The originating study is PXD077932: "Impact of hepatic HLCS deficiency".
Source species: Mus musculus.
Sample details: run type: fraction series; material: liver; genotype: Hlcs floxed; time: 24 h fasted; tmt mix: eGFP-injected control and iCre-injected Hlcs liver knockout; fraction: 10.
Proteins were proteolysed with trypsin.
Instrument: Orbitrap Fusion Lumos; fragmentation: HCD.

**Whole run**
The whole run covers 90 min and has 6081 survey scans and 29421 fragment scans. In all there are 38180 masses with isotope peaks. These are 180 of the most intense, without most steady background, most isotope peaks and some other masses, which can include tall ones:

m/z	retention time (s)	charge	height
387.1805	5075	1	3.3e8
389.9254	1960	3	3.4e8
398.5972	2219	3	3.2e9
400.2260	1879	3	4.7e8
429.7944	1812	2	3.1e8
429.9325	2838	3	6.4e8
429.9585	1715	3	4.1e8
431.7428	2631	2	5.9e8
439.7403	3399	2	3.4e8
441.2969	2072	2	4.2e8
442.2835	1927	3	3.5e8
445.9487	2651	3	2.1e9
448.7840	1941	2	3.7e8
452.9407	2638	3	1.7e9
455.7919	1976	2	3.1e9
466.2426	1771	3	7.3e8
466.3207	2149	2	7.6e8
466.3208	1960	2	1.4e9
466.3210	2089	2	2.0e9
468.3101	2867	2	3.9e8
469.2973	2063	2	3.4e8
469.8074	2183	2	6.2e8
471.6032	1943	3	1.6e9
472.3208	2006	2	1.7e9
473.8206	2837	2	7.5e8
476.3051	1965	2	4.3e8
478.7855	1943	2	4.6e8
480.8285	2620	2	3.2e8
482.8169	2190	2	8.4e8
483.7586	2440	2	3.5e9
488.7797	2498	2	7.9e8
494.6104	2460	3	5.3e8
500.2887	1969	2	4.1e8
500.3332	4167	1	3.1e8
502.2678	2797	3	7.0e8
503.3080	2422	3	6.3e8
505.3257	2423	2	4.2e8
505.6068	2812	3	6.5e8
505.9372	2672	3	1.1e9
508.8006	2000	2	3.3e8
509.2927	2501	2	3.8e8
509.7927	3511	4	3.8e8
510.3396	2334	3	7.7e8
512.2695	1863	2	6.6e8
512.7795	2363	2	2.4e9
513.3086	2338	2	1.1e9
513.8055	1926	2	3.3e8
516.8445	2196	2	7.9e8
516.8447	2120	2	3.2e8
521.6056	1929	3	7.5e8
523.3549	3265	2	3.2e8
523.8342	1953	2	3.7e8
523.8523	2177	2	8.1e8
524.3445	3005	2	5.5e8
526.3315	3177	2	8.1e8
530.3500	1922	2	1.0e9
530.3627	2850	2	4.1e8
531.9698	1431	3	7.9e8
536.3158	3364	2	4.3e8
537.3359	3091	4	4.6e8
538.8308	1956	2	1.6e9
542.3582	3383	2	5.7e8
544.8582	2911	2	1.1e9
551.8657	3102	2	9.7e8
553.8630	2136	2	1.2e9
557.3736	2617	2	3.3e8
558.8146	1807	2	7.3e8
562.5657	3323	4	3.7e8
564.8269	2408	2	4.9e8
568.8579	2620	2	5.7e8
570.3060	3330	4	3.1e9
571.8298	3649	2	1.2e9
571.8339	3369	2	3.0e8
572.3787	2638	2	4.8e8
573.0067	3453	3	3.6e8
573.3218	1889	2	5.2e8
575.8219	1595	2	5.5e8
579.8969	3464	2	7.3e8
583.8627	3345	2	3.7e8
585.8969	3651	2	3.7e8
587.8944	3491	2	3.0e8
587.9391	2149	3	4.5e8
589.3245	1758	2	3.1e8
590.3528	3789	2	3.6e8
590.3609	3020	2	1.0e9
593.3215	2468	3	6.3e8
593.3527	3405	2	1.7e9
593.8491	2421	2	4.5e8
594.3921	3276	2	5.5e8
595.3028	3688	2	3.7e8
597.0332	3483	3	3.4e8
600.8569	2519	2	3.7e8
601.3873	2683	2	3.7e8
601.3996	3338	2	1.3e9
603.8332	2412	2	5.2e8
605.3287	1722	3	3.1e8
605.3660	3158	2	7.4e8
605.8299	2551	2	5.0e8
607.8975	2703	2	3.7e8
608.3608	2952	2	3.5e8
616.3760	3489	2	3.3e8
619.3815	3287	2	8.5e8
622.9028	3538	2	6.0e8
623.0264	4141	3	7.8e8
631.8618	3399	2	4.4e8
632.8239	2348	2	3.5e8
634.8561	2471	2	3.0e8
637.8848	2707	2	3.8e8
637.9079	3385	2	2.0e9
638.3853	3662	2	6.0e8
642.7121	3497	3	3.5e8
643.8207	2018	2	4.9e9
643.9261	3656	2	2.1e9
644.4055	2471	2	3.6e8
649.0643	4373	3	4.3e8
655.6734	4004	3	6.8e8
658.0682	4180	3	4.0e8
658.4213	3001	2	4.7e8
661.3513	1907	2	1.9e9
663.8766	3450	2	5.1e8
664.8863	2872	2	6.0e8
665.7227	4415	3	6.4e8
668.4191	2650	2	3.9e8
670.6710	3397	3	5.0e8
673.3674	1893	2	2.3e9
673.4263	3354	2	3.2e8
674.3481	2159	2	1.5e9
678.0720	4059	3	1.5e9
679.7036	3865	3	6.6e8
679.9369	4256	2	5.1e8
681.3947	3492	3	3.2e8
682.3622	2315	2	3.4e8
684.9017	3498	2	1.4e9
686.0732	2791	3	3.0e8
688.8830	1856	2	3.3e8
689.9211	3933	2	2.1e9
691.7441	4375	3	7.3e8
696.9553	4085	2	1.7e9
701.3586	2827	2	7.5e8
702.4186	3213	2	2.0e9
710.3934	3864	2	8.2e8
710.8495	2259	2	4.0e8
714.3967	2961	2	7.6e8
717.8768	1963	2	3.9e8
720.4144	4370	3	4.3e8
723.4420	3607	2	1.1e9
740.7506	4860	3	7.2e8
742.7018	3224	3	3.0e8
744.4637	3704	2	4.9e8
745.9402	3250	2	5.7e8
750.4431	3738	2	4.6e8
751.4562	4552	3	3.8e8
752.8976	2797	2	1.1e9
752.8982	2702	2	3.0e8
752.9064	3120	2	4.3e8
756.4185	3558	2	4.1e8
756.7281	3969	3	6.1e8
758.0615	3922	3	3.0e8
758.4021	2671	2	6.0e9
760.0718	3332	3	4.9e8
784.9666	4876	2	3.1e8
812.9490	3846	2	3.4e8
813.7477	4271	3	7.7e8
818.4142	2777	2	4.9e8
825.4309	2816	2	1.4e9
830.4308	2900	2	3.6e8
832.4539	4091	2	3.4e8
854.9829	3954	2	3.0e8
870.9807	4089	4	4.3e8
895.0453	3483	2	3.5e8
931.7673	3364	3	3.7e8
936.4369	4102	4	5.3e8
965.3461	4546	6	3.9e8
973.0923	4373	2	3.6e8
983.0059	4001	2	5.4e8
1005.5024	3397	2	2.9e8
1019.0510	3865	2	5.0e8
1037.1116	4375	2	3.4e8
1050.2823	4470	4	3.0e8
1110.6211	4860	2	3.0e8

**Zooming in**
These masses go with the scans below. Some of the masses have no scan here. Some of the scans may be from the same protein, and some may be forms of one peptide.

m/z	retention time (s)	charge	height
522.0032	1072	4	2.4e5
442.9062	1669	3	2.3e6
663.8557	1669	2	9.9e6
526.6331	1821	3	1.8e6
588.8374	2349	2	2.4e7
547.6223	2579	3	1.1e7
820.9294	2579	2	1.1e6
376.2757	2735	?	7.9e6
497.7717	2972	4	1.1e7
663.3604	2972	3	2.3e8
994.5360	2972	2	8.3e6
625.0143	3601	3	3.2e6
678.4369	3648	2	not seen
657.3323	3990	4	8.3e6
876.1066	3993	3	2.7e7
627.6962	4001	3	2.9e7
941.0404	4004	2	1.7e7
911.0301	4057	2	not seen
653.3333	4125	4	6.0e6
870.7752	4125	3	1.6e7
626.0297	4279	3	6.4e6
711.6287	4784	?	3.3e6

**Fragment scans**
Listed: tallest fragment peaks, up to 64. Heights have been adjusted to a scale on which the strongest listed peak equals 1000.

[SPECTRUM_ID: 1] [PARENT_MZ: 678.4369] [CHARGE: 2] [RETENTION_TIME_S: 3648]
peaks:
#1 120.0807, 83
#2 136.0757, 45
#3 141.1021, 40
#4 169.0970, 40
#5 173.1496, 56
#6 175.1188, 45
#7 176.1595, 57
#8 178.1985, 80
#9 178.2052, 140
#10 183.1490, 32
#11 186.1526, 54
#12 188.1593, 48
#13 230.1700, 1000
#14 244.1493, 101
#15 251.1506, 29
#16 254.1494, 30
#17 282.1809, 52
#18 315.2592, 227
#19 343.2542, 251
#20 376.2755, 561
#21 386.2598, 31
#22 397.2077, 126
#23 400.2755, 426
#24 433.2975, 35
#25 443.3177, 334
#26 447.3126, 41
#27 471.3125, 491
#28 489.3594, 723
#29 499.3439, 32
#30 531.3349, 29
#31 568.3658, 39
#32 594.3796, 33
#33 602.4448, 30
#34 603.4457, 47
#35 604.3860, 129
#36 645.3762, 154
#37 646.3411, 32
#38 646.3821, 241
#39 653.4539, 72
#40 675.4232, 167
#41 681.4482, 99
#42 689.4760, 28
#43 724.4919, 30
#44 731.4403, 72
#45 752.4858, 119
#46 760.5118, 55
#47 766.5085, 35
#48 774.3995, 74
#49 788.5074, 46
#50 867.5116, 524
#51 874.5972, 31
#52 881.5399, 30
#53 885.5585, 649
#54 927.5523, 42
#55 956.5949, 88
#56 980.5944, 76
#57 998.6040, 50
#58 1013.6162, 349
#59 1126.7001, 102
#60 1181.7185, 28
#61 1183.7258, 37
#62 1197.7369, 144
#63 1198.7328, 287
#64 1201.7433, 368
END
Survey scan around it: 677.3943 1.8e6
Potential peptides:
1) [+229.1629]-LGAPLADIK[+229.1629] (prob. 99%)
Fragment assignments:
230.1700: tag ion
489.3594: y2
885.5585: y6
376.2755: y1
867.5116: b7
471.3125: b3
400.2755: b2
1013.6162: y8
443.3177: a3
343.2542: b1
315.2592: a1
675.4232: y4
604.3860: y3
397.2077: PLAD internal
752.4858: b6
681.4482: b5
956.5949: y7
980.5944: b8
653.4539: a5
282.1809: APL internal
788.5074: y5
169.0970: AP internal
141.1021: AP-CO internal
568.3658: b4
724.4919: a6

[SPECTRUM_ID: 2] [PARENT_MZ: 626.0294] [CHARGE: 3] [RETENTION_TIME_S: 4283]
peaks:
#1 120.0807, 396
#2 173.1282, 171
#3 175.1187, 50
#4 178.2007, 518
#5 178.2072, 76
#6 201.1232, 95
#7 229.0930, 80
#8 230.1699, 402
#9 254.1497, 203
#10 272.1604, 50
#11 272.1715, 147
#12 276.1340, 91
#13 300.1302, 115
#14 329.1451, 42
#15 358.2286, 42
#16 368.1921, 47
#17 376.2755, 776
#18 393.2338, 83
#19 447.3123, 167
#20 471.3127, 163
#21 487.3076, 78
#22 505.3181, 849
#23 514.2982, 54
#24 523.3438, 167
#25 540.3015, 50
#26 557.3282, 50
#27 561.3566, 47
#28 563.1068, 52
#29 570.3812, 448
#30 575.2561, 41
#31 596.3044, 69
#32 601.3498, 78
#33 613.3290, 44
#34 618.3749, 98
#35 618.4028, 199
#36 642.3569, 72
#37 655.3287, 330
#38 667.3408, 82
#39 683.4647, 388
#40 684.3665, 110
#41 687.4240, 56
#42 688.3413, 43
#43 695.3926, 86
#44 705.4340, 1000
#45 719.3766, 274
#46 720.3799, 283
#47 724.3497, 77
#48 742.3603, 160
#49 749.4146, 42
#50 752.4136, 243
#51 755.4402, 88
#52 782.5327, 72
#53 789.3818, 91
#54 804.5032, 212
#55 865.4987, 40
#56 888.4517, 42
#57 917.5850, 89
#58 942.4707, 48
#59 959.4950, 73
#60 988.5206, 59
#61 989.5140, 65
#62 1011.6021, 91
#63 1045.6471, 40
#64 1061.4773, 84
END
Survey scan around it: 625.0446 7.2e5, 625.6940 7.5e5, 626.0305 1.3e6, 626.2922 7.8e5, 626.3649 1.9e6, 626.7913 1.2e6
Potential peptides:
1) ASLINNAFQLVSIEK[+229.1629] (prob. 99%)
Fragment assignments:
705.4340: y4
505.3181: y2
376.2755: y1
230.1699: tag ion
120.0807: immonium F
804.5032: y5
254.1497: b3-H2O
618.4028: y3
173.1282: SL-CO internal
300.1302: NNA internal
684.3665: b7
201.1232: SL internal
276.1340: FQ internal
917.5850: y6
667.3408: b7-NH3
229.0930: NN internal
487.3076: y2-H2O
959.4950: b9
596.3044: b6-NH3
687.4240: y4-H2O
272.1604: b3
942.4707: b9-NH3
613.3290: b6
1045.6471: y7

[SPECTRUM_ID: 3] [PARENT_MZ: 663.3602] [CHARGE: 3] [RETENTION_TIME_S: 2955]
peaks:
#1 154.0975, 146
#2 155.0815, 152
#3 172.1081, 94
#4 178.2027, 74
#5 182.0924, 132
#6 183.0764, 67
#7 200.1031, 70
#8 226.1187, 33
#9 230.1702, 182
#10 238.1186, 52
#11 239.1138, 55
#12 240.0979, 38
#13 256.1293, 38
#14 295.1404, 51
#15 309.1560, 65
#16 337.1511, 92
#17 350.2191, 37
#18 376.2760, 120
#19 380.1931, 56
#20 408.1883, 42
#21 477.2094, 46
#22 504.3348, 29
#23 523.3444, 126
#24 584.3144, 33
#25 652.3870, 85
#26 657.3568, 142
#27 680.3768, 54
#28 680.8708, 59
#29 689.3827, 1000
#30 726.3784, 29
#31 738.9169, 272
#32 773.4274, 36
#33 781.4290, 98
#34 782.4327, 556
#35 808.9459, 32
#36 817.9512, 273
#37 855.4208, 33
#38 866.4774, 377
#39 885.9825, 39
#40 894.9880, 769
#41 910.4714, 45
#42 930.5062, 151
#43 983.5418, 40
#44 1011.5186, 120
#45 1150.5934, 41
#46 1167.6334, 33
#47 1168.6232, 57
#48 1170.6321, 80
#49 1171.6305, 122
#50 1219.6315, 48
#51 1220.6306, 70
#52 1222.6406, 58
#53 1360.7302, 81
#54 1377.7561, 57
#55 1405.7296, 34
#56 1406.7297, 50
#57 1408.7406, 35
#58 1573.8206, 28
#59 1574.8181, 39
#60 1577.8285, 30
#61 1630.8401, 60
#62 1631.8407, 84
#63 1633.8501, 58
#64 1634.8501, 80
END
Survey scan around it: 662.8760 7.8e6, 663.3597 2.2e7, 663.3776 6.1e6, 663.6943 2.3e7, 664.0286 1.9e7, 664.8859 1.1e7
Potential peptides:
1) QAGPASVPLRTEEEFK[+229.1629] (prob. 99%)
Fragment assignments:
689.3827: y9^2
894.9880: y14^2
782.4327: y11^2
866.4774: y13^2
817.9512: y12^2
738.9169: y10^2
230.1702: tag ion
155.0815: GP internal
930.5062: y15^2
657.3568: precursor-H2O^3
182.0924: b2-H2O
523.3444: y2
376.2760: y1
1011.5186: y6
781.4290: y4
172.1081: a2
337.1511: b4-NH3
652.3870: y3
1360.7302: y9-NH3
200.1031: b2
183.0764: b2-NH3
680.8708: y9-NH3^2
1377.7561: y9
239.1138: b3-H2O
680.3768: y9-H2O^2
238.1186: PAS-H2O internal
910.4714: y5
408.1883: b5-NH3
1150.5934: y7-NH3
885.9825: y14-H2O^2
240.0979: b3-NH3
256.1293: PAS internal
773.4274: y11-H2O^2
226.1187: AGP internal
584.3144: y7^2
808.9459: y12-H2O^2
726.3784: PLRTEE internal

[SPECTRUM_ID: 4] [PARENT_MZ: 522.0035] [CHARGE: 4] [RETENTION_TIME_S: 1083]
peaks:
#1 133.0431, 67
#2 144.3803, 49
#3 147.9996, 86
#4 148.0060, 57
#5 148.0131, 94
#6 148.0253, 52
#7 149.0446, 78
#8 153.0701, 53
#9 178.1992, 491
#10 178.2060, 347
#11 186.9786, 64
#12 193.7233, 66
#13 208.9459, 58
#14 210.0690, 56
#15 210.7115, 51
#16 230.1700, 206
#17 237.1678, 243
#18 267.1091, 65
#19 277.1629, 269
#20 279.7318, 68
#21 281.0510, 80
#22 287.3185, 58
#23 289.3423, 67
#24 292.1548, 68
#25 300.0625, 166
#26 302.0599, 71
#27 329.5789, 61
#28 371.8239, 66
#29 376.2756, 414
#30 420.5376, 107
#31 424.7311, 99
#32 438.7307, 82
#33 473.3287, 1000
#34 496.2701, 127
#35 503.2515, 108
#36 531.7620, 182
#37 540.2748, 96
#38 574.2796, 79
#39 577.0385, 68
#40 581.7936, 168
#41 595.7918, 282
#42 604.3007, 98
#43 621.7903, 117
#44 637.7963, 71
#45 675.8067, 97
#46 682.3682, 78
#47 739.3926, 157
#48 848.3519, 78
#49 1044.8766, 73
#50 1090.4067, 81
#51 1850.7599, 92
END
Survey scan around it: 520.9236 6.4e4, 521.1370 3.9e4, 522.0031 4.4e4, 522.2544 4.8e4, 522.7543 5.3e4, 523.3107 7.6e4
Potential peptides:
1) [+229.1629]-HESVGHEGQC[+57.0215]M[+15.9949]DPK[+229.1629] (prob. 99%)
Fragment assignments:
473.3287: y2
376.2756: y1
595.7918: b9^2
237.1678: y2^2
230.1700: tag ion
531.7620: b8^2
739.3926: b5
496.2701: b2
503.2515: b7^2
675.8067: b10^2
438.7307: b6^2
682.3682: b4
292.1548: b3^2
133.0431: immonium C(cam)
267.1091: HE internal

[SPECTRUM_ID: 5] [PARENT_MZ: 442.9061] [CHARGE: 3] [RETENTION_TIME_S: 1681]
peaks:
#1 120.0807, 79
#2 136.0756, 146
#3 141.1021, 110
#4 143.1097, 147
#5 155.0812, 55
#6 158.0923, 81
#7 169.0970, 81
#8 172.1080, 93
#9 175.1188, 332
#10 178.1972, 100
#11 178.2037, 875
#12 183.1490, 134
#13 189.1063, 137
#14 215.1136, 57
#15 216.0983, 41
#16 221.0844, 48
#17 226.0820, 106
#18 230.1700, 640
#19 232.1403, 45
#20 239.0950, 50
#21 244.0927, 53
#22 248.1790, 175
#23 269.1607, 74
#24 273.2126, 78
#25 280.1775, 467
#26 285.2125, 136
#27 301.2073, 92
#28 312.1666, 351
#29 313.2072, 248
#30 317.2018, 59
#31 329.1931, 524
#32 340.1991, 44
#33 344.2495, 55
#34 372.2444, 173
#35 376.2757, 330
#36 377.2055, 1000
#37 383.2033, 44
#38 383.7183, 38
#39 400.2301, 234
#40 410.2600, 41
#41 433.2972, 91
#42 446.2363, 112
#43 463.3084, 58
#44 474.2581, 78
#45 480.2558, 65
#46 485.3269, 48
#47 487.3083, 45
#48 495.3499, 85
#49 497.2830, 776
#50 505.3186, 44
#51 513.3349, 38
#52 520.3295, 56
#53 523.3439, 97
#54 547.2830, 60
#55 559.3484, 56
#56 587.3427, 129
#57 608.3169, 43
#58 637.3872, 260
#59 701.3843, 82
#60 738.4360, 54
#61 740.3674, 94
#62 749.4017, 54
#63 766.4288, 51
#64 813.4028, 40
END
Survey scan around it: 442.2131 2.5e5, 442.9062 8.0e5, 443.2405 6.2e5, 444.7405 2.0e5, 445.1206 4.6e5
Potential peptides:
1) [+229.1629]-M[+15.9949]PINEPAPGR (prob. 99%)
Fragment assignments:
377.2055: b1
497.2830: y5
230.1700: tag ion
329.1931: y3
312.1666: y3-NH3
175.1188: y1
637.3872: b4-CH4SO
400.2301: y4
587.3427: b3
523.3439: b3-CH4SO
740.3674: y7
701.3843: b4
158.0923: y1-NH3
474.2581: b2
480.2558: y5-NH3
215.1136: y2-NH3
559.3484: a3
766.4288: b5-CH4SO
232.1403: y2
383.2033: y4-NH3
608.3169: y6-H2O
410.2600: b2-CH4SO
813.4028: b5-NH3

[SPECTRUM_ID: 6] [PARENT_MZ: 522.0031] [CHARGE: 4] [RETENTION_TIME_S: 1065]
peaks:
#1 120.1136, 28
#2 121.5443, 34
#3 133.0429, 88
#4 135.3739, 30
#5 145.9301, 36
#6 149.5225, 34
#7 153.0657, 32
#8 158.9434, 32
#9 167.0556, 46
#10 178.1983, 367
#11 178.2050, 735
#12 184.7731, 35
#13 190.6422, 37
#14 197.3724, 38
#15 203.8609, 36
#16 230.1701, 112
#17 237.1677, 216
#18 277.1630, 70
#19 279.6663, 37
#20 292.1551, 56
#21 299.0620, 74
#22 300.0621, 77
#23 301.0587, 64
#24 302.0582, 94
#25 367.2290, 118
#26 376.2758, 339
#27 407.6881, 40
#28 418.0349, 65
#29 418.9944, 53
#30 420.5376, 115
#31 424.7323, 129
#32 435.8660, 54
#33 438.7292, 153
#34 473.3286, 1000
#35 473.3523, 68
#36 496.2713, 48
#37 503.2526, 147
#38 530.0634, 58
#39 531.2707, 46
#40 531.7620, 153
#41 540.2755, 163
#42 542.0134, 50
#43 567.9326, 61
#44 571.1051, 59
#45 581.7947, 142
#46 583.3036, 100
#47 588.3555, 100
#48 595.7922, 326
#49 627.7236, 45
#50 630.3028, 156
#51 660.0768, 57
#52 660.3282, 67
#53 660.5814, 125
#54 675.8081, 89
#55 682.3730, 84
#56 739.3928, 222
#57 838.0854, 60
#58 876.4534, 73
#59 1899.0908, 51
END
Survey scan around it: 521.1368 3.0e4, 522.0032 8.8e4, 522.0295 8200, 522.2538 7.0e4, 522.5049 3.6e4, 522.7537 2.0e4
Same precursor as scan 4 and at about the same time. Shared peaks include scan 4's b6^2, b7^2, b8^2, b9^2, b10^2, y1, y2 and y2^2.
Potential peptides:
1) [+229.1629]-HESVGHEGQC[+57.0215]M[+15.9949]DPK[+229.1629] (prob. 99%)
Fragment assignments:
473.3286: y2
376.2758: y1
595.7922: b9^2
739.3928: b5
237.1677: y2^2
438.7292: b6^2
531.7620: b8^2
503.2526: b7^2
367.2290: b1
230.1701: tag ion
588.3555: y3
583.3036: b3
675.8081: b10^2
133.0429: immonium C(cam)
682.3730: b4
876.4534: b6
292.1551: b3^2
496.2713: b2

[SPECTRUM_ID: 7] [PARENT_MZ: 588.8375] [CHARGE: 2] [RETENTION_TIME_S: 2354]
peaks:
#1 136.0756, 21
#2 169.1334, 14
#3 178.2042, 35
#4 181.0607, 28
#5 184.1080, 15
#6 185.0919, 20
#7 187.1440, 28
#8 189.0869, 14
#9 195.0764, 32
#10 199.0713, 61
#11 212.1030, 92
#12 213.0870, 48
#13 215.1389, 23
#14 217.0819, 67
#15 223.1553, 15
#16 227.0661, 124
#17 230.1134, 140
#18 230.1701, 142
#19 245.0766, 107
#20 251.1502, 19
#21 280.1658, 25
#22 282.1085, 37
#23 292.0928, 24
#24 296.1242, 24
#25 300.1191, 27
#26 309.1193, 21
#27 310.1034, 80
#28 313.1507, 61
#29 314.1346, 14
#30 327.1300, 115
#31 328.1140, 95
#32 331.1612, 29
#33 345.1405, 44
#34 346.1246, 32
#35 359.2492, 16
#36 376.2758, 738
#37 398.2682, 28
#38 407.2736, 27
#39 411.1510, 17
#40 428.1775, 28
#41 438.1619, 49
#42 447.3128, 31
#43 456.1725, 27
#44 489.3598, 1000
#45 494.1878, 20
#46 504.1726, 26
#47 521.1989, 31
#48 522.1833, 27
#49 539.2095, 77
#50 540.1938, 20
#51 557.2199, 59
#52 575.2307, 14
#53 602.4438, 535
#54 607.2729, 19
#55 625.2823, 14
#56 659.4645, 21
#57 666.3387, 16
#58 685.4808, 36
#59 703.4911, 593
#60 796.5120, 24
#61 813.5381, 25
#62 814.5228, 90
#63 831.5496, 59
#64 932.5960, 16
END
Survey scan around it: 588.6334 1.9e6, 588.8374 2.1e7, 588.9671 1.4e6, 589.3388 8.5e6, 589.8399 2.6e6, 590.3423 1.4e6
Potential peptides:
1) EDTQTLLK[+229.1629] (prob. 99%)
Fragment assignments:
489.3598: y2
376.2758: y1
703.4911: y4
602.4438: y3
230.1701: tag ion
230.1134: TQ internal
227.0661: b2-H2O
327.1300: DTQ-H2O internal
245.0766: b2
328.1140: b3-H2O
212.1030: TQ-H2O internal
814.5228: y5-NH3
217.0819: a2
313.1507: TQT-H2O internal
557.2199: b5-H2O
831.5496: y5
345.1405: DTQ internal
685.4808: y4-H2O
346.1246: b3
331.1612: TQT internal
187.1440: TL-CO internal
407.2736: y5-H2O^2
456.1725: b4-H2O
813.5381: y5-H2O
215.1389: TL internal
359.2492: y1-NH3
932.5960: y6
575.2307: b5

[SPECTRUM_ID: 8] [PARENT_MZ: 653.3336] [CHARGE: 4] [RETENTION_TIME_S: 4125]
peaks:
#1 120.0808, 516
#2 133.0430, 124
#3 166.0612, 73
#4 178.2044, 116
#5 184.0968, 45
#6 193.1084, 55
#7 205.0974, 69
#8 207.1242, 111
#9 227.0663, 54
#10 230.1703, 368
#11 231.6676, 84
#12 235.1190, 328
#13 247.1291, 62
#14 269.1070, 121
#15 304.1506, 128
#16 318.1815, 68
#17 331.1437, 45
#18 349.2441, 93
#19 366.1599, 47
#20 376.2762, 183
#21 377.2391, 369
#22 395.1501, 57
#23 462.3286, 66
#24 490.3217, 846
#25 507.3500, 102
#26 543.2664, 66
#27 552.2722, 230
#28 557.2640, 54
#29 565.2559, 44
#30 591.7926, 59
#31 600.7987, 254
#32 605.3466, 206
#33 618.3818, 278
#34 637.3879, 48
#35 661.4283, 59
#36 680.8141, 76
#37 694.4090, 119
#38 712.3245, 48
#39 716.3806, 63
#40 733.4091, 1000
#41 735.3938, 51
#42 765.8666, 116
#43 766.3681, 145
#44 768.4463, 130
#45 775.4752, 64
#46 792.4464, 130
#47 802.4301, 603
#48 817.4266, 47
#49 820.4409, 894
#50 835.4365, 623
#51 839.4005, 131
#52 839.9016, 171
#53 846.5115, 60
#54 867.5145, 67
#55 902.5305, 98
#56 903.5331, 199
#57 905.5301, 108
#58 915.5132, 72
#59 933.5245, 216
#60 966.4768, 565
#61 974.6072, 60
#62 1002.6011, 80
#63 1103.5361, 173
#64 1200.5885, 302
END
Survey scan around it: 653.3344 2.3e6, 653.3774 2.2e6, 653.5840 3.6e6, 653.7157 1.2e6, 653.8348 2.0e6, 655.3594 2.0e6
Potential peptides:
1) [+229.1629]-FIQDSIFGLC[+57.0215]PHMTEDNK[+229.1629] (prob. 99%)
Fragment assignments:
733.4091: b4
820.4409: b5
490.3217: b2
835.4365: y5
802.4301: b5-H2O
966.4768: y6
120.0808: immonium F
377.2391: b1
230.1703: tag ion
235.1190: PH internal
1200.5885: y8
618.3818: b3
600.7987: y8^2
552.2722: y7^2
933.5245: b6
605.3466: y3
376.2762: y1
1103.5361: y7
839.9016: y12^2 13C
766.3681: y11^2 13C
839.4005: y12^2
792.4464: a5
133.0430: immonium C(cam)
269.1070: HM internal
765.8666: y11^2
207.1242: PH-CO internal
905.5301: a6
349.2441: a1
680.8141: y9^2
915.5132: b6-H2O
205.0974: FG internal
318.1815: IFG internal
543.2664: y7-H2O^2
462.3286: a2
716.3806: b4-NH3
591.7926: y8-H2O^2
395.1501: C[+57.0215]PH internal
817.4266: y5-H2O
366.1599: PHM internal
331.1437: GLC[+57.0215] internal

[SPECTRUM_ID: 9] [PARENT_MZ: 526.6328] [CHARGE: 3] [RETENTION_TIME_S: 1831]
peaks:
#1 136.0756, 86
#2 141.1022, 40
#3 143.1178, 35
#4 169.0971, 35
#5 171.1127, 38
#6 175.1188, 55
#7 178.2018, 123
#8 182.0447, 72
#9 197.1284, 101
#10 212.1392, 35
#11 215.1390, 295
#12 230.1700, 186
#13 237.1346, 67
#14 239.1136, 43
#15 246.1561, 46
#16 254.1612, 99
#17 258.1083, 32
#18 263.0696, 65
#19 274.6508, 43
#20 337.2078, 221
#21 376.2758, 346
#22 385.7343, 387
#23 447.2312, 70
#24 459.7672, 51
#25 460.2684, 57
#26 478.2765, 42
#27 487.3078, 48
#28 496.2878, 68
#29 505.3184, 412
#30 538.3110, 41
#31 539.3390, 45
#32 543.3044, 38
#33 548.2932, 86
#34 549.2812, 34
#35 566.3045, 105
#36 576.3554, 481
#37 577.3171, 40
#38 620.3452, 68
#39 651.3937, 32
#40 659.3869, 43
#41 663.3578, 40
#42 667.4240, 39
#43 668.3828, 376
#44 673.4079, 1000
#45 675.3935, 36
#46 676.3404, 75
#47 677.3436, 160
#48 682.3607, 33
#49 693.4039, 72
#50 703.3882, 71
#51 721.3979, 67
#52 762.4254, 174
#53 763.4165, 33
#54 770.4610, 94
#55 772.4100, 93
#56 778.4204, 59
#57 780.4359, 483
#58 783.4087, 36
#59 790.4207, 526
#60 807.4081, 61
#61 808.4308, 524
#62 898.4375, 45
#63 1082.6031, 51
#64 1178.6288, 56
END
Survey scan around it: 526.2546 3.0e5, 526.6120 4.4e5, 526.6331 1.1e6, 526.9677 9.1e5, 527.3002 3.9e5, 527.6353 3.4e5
Potential peptides:
1) ELPRPGASPPAEK[+229.1629] (prob. 99%)
Fragment assignments:
673.4079: y4
790.4207: b8-H2O
808.4308: b8
780.4359: a8
576.3554: y3
505.3184: y2
385.7343: y5^2
668.3828: y11^2
376.2758: y1
215.1390: a2
337.2078: y4^2
230.1700: tag ion
566.3045: PRPGAS internal
254.1612: PR internal
770.4610: y5
693.4039: a7
703.3882: b7-H2O
496.2878: b4
721.3979: b7
1082.6031: y9
487.3078: y2-H2O
478.2765: b4-H2O
141.1022: PA-CO internal
169.0971: PA internal

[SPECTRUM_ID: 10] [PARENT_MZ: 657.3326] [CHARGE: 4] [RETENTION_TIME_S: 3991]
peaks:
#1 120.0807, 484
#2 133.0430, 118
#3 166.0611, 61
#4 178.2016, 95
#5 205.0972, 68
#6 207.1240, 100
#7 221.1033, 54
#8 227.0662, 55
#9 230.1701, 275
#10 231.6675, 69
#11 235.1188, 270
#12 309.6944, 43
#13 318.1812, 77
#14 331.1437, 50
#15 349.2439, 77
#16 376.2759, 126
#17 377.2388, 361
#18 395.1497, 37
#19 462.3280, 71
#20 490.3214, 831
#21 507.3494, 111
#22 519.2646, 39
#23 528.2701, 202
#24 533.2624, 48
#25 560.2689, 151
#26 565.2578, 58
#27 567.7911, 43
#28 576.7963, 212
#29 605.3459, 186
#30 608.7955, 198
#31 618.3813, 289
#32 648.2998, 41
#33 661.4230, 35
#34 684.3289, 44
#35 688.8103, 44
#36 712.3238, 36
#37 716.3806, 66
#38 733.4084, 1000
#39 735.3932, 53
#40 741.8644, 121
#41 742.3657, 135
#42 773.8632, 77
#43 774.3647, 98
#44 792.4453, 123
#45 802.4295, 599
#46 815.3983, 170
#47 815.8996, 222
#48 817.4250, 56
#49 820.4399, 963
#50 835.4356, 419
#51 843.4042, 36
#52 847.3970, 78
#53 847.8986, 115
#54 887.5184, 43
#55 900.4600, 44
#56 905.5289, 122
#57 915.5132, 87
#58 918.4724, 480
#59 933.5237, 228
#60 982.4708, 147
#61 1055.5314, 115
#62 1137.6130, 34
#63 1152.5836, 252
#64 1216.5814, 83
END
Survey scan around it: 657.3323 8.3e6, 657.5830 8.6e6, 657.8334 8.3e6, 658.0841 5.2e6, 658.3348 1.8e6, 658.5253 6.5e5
Against scan 8, the neutral mass is about 16.00 Da heavier. Shared peaks include scan 8's b2, b3, b4, b5, b6, y1, y3 and y5. Moved by the same mass, divided by the ion's charge: that scan's y6 to 982.4708, y7^2 to 560.2689, y8 to 1216.5814, y8^2 to 608.7955, y9^2 to 688.8103.
Potential peptides:
1) [+229.1629]-FIQDSIFGLC[+57.0215]PHM[+15.9949]TEDNK[+229.1629] (prob. 99%)
Fragment assignments:
733.4084: b4
820.4399: b5
490.3214: b2
802.4295: b5-H2O
120.0807: immonium F
918.4724: y6-CH4SO
835.4356: y5
377.2388: b1
618.3813: b3
230.1701: tag ion
235.1188: PH internal
1152.5836: y8-CH4SO
933.5237: b6
815.8996: y12-CH4SO^2 13C
576.7963: y8-CH4SO^2
528.2701: y7-CH4SO^2
608.7955: y8^2
605.3459: y3
815.3983: y12-CH4SO^2
560.2689: y7^2
982.4708: y6
742.3657: y11-CH4SO^2 13C
376.2759: y1
792.4453: a5
905.5289: a6
741.8644: y11-CH4SO^2
133.0430: immonium C(cam)
847.8986: y12^2 13C
1055.5314: y7-CH4SO
207.1240: PH-CO internal
774.3647: y11^2 13C
915.5132: b6-H2O
1216.5814: y8
847.3970: y12^2
773.8632: y11^2
349.2439: a1
318.1812: IFG internal
462.3280: a2
205.0972: FG internal
716.3806: b4-NH3
817.4250: y5-H2O
331.1437: GLC[+57.0215] internal
688.8103: y9^2
395.1497: C[+57.0215]PH internal
1137.6130: b8

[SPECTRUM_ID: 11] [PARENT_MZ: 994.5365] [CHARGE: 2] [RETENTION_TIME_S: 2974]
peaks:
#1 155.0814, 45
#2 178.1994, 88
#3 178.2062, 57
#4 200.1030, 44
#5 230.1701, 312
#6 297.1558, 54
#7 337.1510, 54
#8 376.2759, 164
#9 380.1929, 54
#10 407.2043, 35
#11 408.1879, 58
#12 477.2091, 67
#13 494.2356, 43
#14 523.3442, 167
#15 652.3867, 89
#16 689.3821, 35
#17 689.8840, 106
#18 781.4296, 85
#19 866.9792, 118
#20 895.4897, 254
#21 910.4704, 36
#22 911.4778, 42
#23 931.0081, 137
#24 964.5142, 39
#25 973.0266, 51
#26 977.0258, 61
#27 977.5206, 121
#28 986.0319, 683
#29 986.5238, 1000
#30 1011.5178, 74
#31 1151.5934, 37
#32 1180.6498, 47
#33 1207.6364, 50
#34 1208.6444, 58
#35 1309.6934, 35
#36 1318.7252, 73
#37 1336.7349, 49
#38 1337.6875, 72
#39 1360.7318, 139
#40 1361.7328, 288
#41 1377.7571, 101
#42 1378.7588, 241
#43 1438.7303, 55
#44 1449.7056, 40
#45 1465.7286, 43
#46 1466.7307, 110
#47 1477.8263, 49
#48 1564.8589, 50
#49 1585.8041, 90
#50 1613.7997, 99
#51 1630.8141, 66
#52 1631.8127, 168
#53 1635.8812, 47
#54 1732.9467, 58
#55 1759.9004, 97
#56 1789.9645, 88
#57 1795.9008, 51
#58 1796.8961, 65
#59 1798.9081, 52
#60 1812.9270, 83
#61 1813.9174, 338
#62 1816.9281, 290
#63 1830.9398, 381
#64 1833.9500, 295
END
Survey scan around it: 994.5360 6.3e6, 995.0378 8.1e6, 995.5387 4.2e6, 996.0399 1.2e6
Same neutral mass as scan 3, in a different charge state and at about the same time. Recurring here: that scan's y1, y2, y3, y4, y5, y6, y9 and y9^2.
Potential peptides:
1) QAGPASVPLRTEEEFK[+229.1629] (prob. 99%)
Fragment assignments:
986.0319: precursor-NH3^2
230.1701: tag ion
523.3442: y2
376.2759: y1
1360.7318: y9-NH3
1377.7571: y9
652.3867: y3
781.4296: y4
1011.5178: y6
1208.6444: b12 13C
408.1879: b5-NH3
337.1510: b4-NH3
297.1558: AGPA internal
1207.6364: b12
200.1030: b2
1465.7286: b14
494.2356: b6-H2O
910.4704: y5
689.3821: y9^2
407.2043: b5-H2O

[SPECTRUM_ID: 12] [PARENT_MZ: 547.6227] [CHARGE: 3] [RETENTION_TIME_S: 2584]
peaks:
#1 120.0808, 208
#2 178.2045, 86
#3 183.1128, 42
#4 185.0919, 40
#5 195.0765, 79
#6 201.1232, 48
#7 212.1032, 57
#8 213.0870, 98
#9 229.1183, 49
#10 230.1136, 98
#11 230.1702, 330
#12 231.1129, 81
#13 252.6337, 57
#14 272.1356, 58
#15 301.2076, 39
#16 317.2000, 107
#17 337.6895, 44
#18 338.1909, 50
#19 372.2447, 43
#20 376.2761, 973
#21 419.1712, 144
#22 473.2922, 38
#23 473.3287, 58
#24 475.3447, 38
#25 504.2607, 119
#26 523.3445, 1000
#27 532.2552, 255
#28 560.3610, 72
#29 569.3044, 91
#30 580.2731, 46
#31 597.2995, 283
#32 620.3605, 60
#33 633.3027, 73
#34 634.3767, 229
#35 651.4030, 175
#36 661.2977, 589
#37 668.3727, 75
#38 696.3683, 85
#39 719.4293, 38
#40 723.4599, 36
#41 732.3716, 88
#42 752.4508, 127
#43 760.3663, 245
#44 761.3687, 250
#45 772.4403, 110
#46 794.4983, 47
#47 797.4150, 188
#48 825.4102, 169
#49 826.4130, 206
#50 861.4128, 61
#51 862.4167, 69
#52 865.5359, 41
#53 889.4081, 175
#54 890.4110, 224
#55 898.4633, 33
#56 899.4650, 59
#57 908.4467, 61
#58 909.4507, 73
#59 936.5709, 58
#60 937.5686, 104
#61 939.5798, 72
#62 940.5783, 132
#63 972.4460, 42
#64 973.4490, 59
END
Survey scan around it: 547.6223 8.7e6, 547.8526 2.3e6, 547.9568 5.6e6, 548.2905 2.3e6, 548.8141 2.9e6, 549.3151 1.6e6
Potential peptides:
1) RDM[+15.9949]IEVETQFK[+229.1629] (prob. 99%)
Fragment assignments:
523.3445: y2
376.2761: y1
661.2977: b5
230.1702: tag ion
597.2995: b5-CH4SO
532.2552: b4
760.3663: b6
634.3767: y3-NH3
120.0808: immonium F
889.4081: b7
651.4030: y3
825.4102: b7-CH4SO
419.1712: b3
752.4508: y4
504.2607: a4
230.1136: TQ internal
732.3716: a6
696.3683: b6-CH4SO
633.3027: a5
861.4128: a7
272.1356: b2
212.1032: TQ-H2O internal
229.1183: EV internal
201.1232: EV-CO internal
972.4460: b8-H2O

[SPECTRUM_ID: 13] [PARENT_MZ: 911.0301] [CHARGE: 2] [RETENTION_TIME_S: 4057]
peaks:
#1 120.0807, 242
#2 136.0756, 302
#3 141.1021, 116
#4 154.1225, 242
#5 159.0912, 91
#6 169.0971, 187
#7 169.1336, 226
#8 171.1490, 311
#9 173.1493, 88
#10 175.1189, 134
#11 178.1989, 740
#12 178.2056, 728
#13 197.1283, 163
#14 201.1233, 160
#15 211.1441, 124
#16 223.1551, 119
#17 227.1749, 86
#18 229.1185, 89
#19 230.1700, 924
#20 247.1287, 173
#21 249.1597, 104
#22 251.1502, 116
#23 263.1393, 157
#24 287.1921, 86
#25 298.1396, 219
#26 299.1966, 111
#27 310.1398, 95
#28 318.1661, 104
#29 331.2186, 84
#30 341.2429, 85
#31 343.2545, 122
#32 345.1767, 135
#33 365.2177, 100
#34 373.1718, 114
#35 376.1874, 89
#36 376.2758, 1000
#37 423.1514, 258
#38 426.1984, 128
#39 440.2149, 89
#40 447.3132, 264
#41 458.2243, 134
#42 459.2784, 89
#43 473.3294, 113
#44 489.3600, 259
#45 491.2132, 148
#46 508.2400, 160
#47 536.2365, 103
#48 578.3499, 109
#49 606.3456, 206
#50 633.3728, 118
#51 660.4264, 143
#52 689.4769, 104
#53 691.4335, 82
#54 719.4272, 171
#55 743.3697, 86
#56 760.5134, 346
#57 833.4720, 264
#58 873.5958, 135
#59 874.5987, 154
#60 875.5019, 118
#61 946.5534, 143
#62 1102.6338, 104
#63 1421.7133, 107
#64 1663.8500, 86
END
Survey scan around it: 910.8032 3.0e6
Potential peptides:
1) [+229.1629]-TQFLNIVVDDAK[+229.1629] (prob. 99%)
Fragment assignments:
376.2758: y1
230.1700: tag ion
447.3132: y2
833.4720: b5
120.0807: immonium F
606.3456: b3
719.4272: b4
946.5534: b6
875.5019: y6
578.3499: a3
1102.6338: y8
459.2784: b2
331.2186: b1
691.4335: a4

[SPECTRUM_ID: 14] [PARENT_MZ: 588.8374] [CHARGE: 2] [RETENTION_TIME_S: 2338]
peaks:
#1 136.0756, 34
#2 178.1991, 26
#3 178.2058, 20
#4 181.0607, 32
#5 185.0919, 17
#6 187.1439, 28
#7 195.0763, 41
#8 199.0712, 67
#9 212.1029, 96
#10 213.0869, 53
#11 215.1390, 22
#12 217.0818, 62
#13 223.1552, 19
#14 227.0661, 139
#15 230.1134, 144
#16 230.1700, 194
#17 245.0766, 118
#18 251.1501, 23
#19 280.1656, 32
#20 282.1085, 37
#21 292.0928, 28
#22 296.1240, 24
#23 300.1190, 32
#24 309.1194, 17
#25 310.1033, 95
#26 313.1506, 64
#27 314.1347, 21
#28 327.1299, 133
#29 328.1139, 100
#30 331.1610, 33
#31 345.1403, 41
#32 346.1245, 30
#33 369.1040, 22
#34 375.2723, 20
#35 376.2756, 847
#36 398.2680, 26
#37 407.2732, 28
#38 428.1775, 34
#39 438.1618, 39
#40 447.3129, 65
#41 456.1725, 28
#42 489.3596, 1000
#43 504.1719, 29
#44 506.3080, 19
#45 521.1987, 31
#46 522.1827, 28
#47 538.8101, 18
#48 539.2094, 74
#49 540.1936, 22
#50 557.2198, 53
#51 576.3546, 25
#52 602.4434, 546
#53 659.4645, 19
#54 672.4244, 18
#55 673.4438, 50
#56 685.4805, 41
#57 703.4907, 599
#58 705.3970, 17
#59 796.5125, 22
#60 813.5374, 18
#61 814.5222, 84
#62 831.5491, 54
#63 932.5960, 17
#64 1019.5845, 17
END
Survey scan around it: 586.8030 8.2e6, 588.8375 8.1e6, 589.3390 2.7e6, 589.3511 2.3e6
Same precursor as scan 7 and at about the same time. Shared peaks include that scan's b2, b3, y1, y2, y3, y4, y5 and y6.
Potential peptides:
1) EDTQTLLK[+229.1629] (prob. 99%)
Fragment assignments:
489.3596: y2
376.2756: y1
703.4907: y4
602.4434: y3
230.1700: tag ion
230.1134: TQ internal
227.0661: b2-H2O
327.1299: DTQ-H2O internal
245.0766: b2
328.1139: b3-H2O
212.1029: TQ-H2O internal
814.5222: y5-NH3
313.1506: TQT-H2O internal
217.0818: a2
831.5491: y5
557.2198: b5-H2O
345.1403: DTQ internal
685.4805: y4-H2O
331.1610: TQT internal
346.1245: b3
407.2732: y5-H2O^2
187.1439: TL-CO internal
456.1725: b4-H2O
215.1390: TL internal
813.5374: y5-H2O
932.5960: y6

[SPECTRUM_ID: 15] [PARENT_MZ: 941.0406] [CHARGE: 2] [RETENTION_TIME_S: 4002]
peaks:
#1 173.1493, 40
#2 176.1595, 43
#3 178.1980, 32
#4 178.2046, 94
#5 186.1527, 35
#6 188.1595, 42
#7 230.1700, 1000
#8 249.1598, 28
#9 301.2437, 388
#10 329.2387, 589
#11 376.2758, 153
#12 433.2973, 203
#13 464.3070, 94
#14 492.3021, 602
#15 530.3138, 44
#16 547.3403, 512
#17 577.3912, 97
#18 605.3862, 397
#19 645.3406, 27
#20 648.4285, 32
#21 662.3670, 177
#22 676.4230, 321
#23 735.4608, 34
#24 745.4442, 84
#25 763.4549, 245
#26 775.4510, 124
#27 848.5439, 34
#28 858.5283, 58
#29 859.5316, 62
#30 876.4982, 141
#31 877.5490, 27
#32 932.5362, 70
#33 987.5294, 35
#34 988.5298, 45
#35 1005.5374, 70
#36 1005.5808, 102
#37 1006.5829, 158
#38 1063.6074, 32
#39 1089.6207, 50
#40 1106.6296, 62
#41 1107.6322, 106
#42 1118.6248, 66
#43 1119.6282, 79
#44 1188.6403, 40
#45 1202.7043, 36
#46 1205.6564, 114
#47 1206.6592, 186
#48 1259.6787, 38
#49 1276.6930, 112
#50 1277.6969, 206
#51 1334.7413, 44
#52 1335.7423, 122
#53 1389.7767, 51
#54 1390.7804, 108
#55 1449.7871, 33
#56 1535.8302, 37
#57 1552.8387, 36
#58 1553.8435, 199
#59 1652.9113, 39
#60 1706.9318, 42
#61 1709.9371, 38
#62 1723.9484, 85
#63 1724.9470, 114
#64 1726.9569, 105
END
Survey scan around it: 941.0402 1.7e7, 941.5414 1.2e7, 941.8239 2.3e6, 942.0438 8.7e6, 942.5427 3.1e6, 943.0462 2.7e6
Potential peptides:
1) [+229.1629]-VYLASLETLDNGK[+229.1629] (prob. 99%)
Fragment assignments:
230.1700: tag ion
492.3021: b2
329.2387: b1
547.3403: y3
605.3862: b3
301.2437: a1
676.4230: b4
763.4549: b5
433.2973: y2
662.3670: y4
376.2758: y1
876.4982: y6
775.4510: y5
1205.6564: y9
1276.6930: y10
1005.5808: b7
577.3912: a3
464.3070: a2
745.4442: b5-H2O
1119.6282: y8 13C
1005.5374: y7
1118.6248: y8
859.5316: b6-H2O 13C
1106.6296: b8
858.5283: b6-H2O
1389.7767: y11
1334.7413: b10
530.3138: y3-NH3
1188.6403: y9-NH3
1259.6787: y10-NH3
1552.8387: y12
987.5294: y7-H2O
735.4608: a5
648.4285: a4
645.3406: y4-NH3

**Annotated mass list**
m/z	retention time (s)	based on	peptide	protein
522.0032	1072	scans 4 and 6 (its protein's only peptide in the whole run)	[+229.1629]-HESVGHEGQC[+57.0215]M[+15.9949]DPK[+229.1629]	Pilra (rests on one peptide)
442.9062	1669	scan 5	[+229.1629]-M[+15.9949]PINEPAPGR	Hpd
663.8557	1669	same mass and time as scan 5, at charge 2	[+229.1629]-M[+15.9949]PINEPAPGR	Hpd
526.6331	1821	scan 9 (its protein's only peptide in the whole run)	ELPRPGASPPAEK[+229.1629]	Gch1 (rests on one peptide)
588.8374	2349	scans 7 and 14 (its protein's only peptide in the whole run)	EDTQTLLK[+229.1629]	Eef1e1 (rests on one peptide)
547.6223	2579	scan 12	RDM[+15.9949]IEVETQFK[+229.1629]	Erap1
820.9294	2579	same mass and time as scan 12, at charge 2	RDM[+15.9949]IEVETQFK[+229.1629]	Erap1
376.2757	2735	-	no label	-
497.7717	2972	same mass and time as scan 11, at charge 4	QAGPASVPLRTEEEFK[+229.1629]	Pdia3
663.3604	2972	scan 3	QAGPASVPLRTEEEFK[+229.1629]	Pdia3
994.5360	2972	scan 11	QAGPASVPLRTEEEFK[+229.1629]	Pdia3
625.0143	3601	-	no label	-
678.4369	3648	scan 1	[+229.1629]-LGAPLADIK[+229.1629]	Ifi47
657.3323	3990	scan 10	[+229.1629]-FIQDSIFGLC[+57.0215]PHM[+15.9949]TEDNK[+229.1629]	Pdia3
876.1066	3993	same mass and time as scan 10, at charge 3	[+229.1629]-FIQDSIFGLC[+57.0215]PHM[+15.9949]TEDNK[+229.1629]	Pdia3
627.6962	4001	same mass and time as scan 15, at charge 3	[+229.1629]-VYLASLETLDNGK[+229.1629]	Aldh1b1
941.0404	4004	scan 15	[+229.1629]-VYLASLETLDNGK[+229.1629]	Aldh1b1
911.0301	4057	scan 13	[+229.1629]-TQFLNIVVDDAK[+229.1629]	Ifi47
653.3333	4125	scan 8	[+229.1629]-FIQDSIFGLC[+57.0215]PHMTEDNK[+229.1629]	Pdia3
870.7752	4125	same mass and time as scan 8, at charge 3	[+229.1629]-FIQDSIFGLC[+57.0215]PHMTEDNK[+229.1629]	Pdia3
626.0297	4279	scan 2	ASLINNAFQLVSIEK[+229.1629]	Erap1
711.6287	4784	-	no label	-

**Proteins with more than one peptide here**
- Scans 1 and 13: 2 peptides of Interferon gamma inducible protein 47 (Ifi47, Q99M59). These scans cover residues 339-347 and 397-408 of its 420 residues.
- Scans 2 and 12: 2 peptides of Endoplasmic reticulum aminopeptidase 1 (Erap1, Q9EQH2). These scans cover residues 626-640 and 679-689 of its 930 residues.
- Scans 3, 8, 10 and 11: 2 peptides of Protein disulfide-isomerase A3 (Pdia3, P27773). These scans cover residues 131-146 and 235-252 of its 505 residues.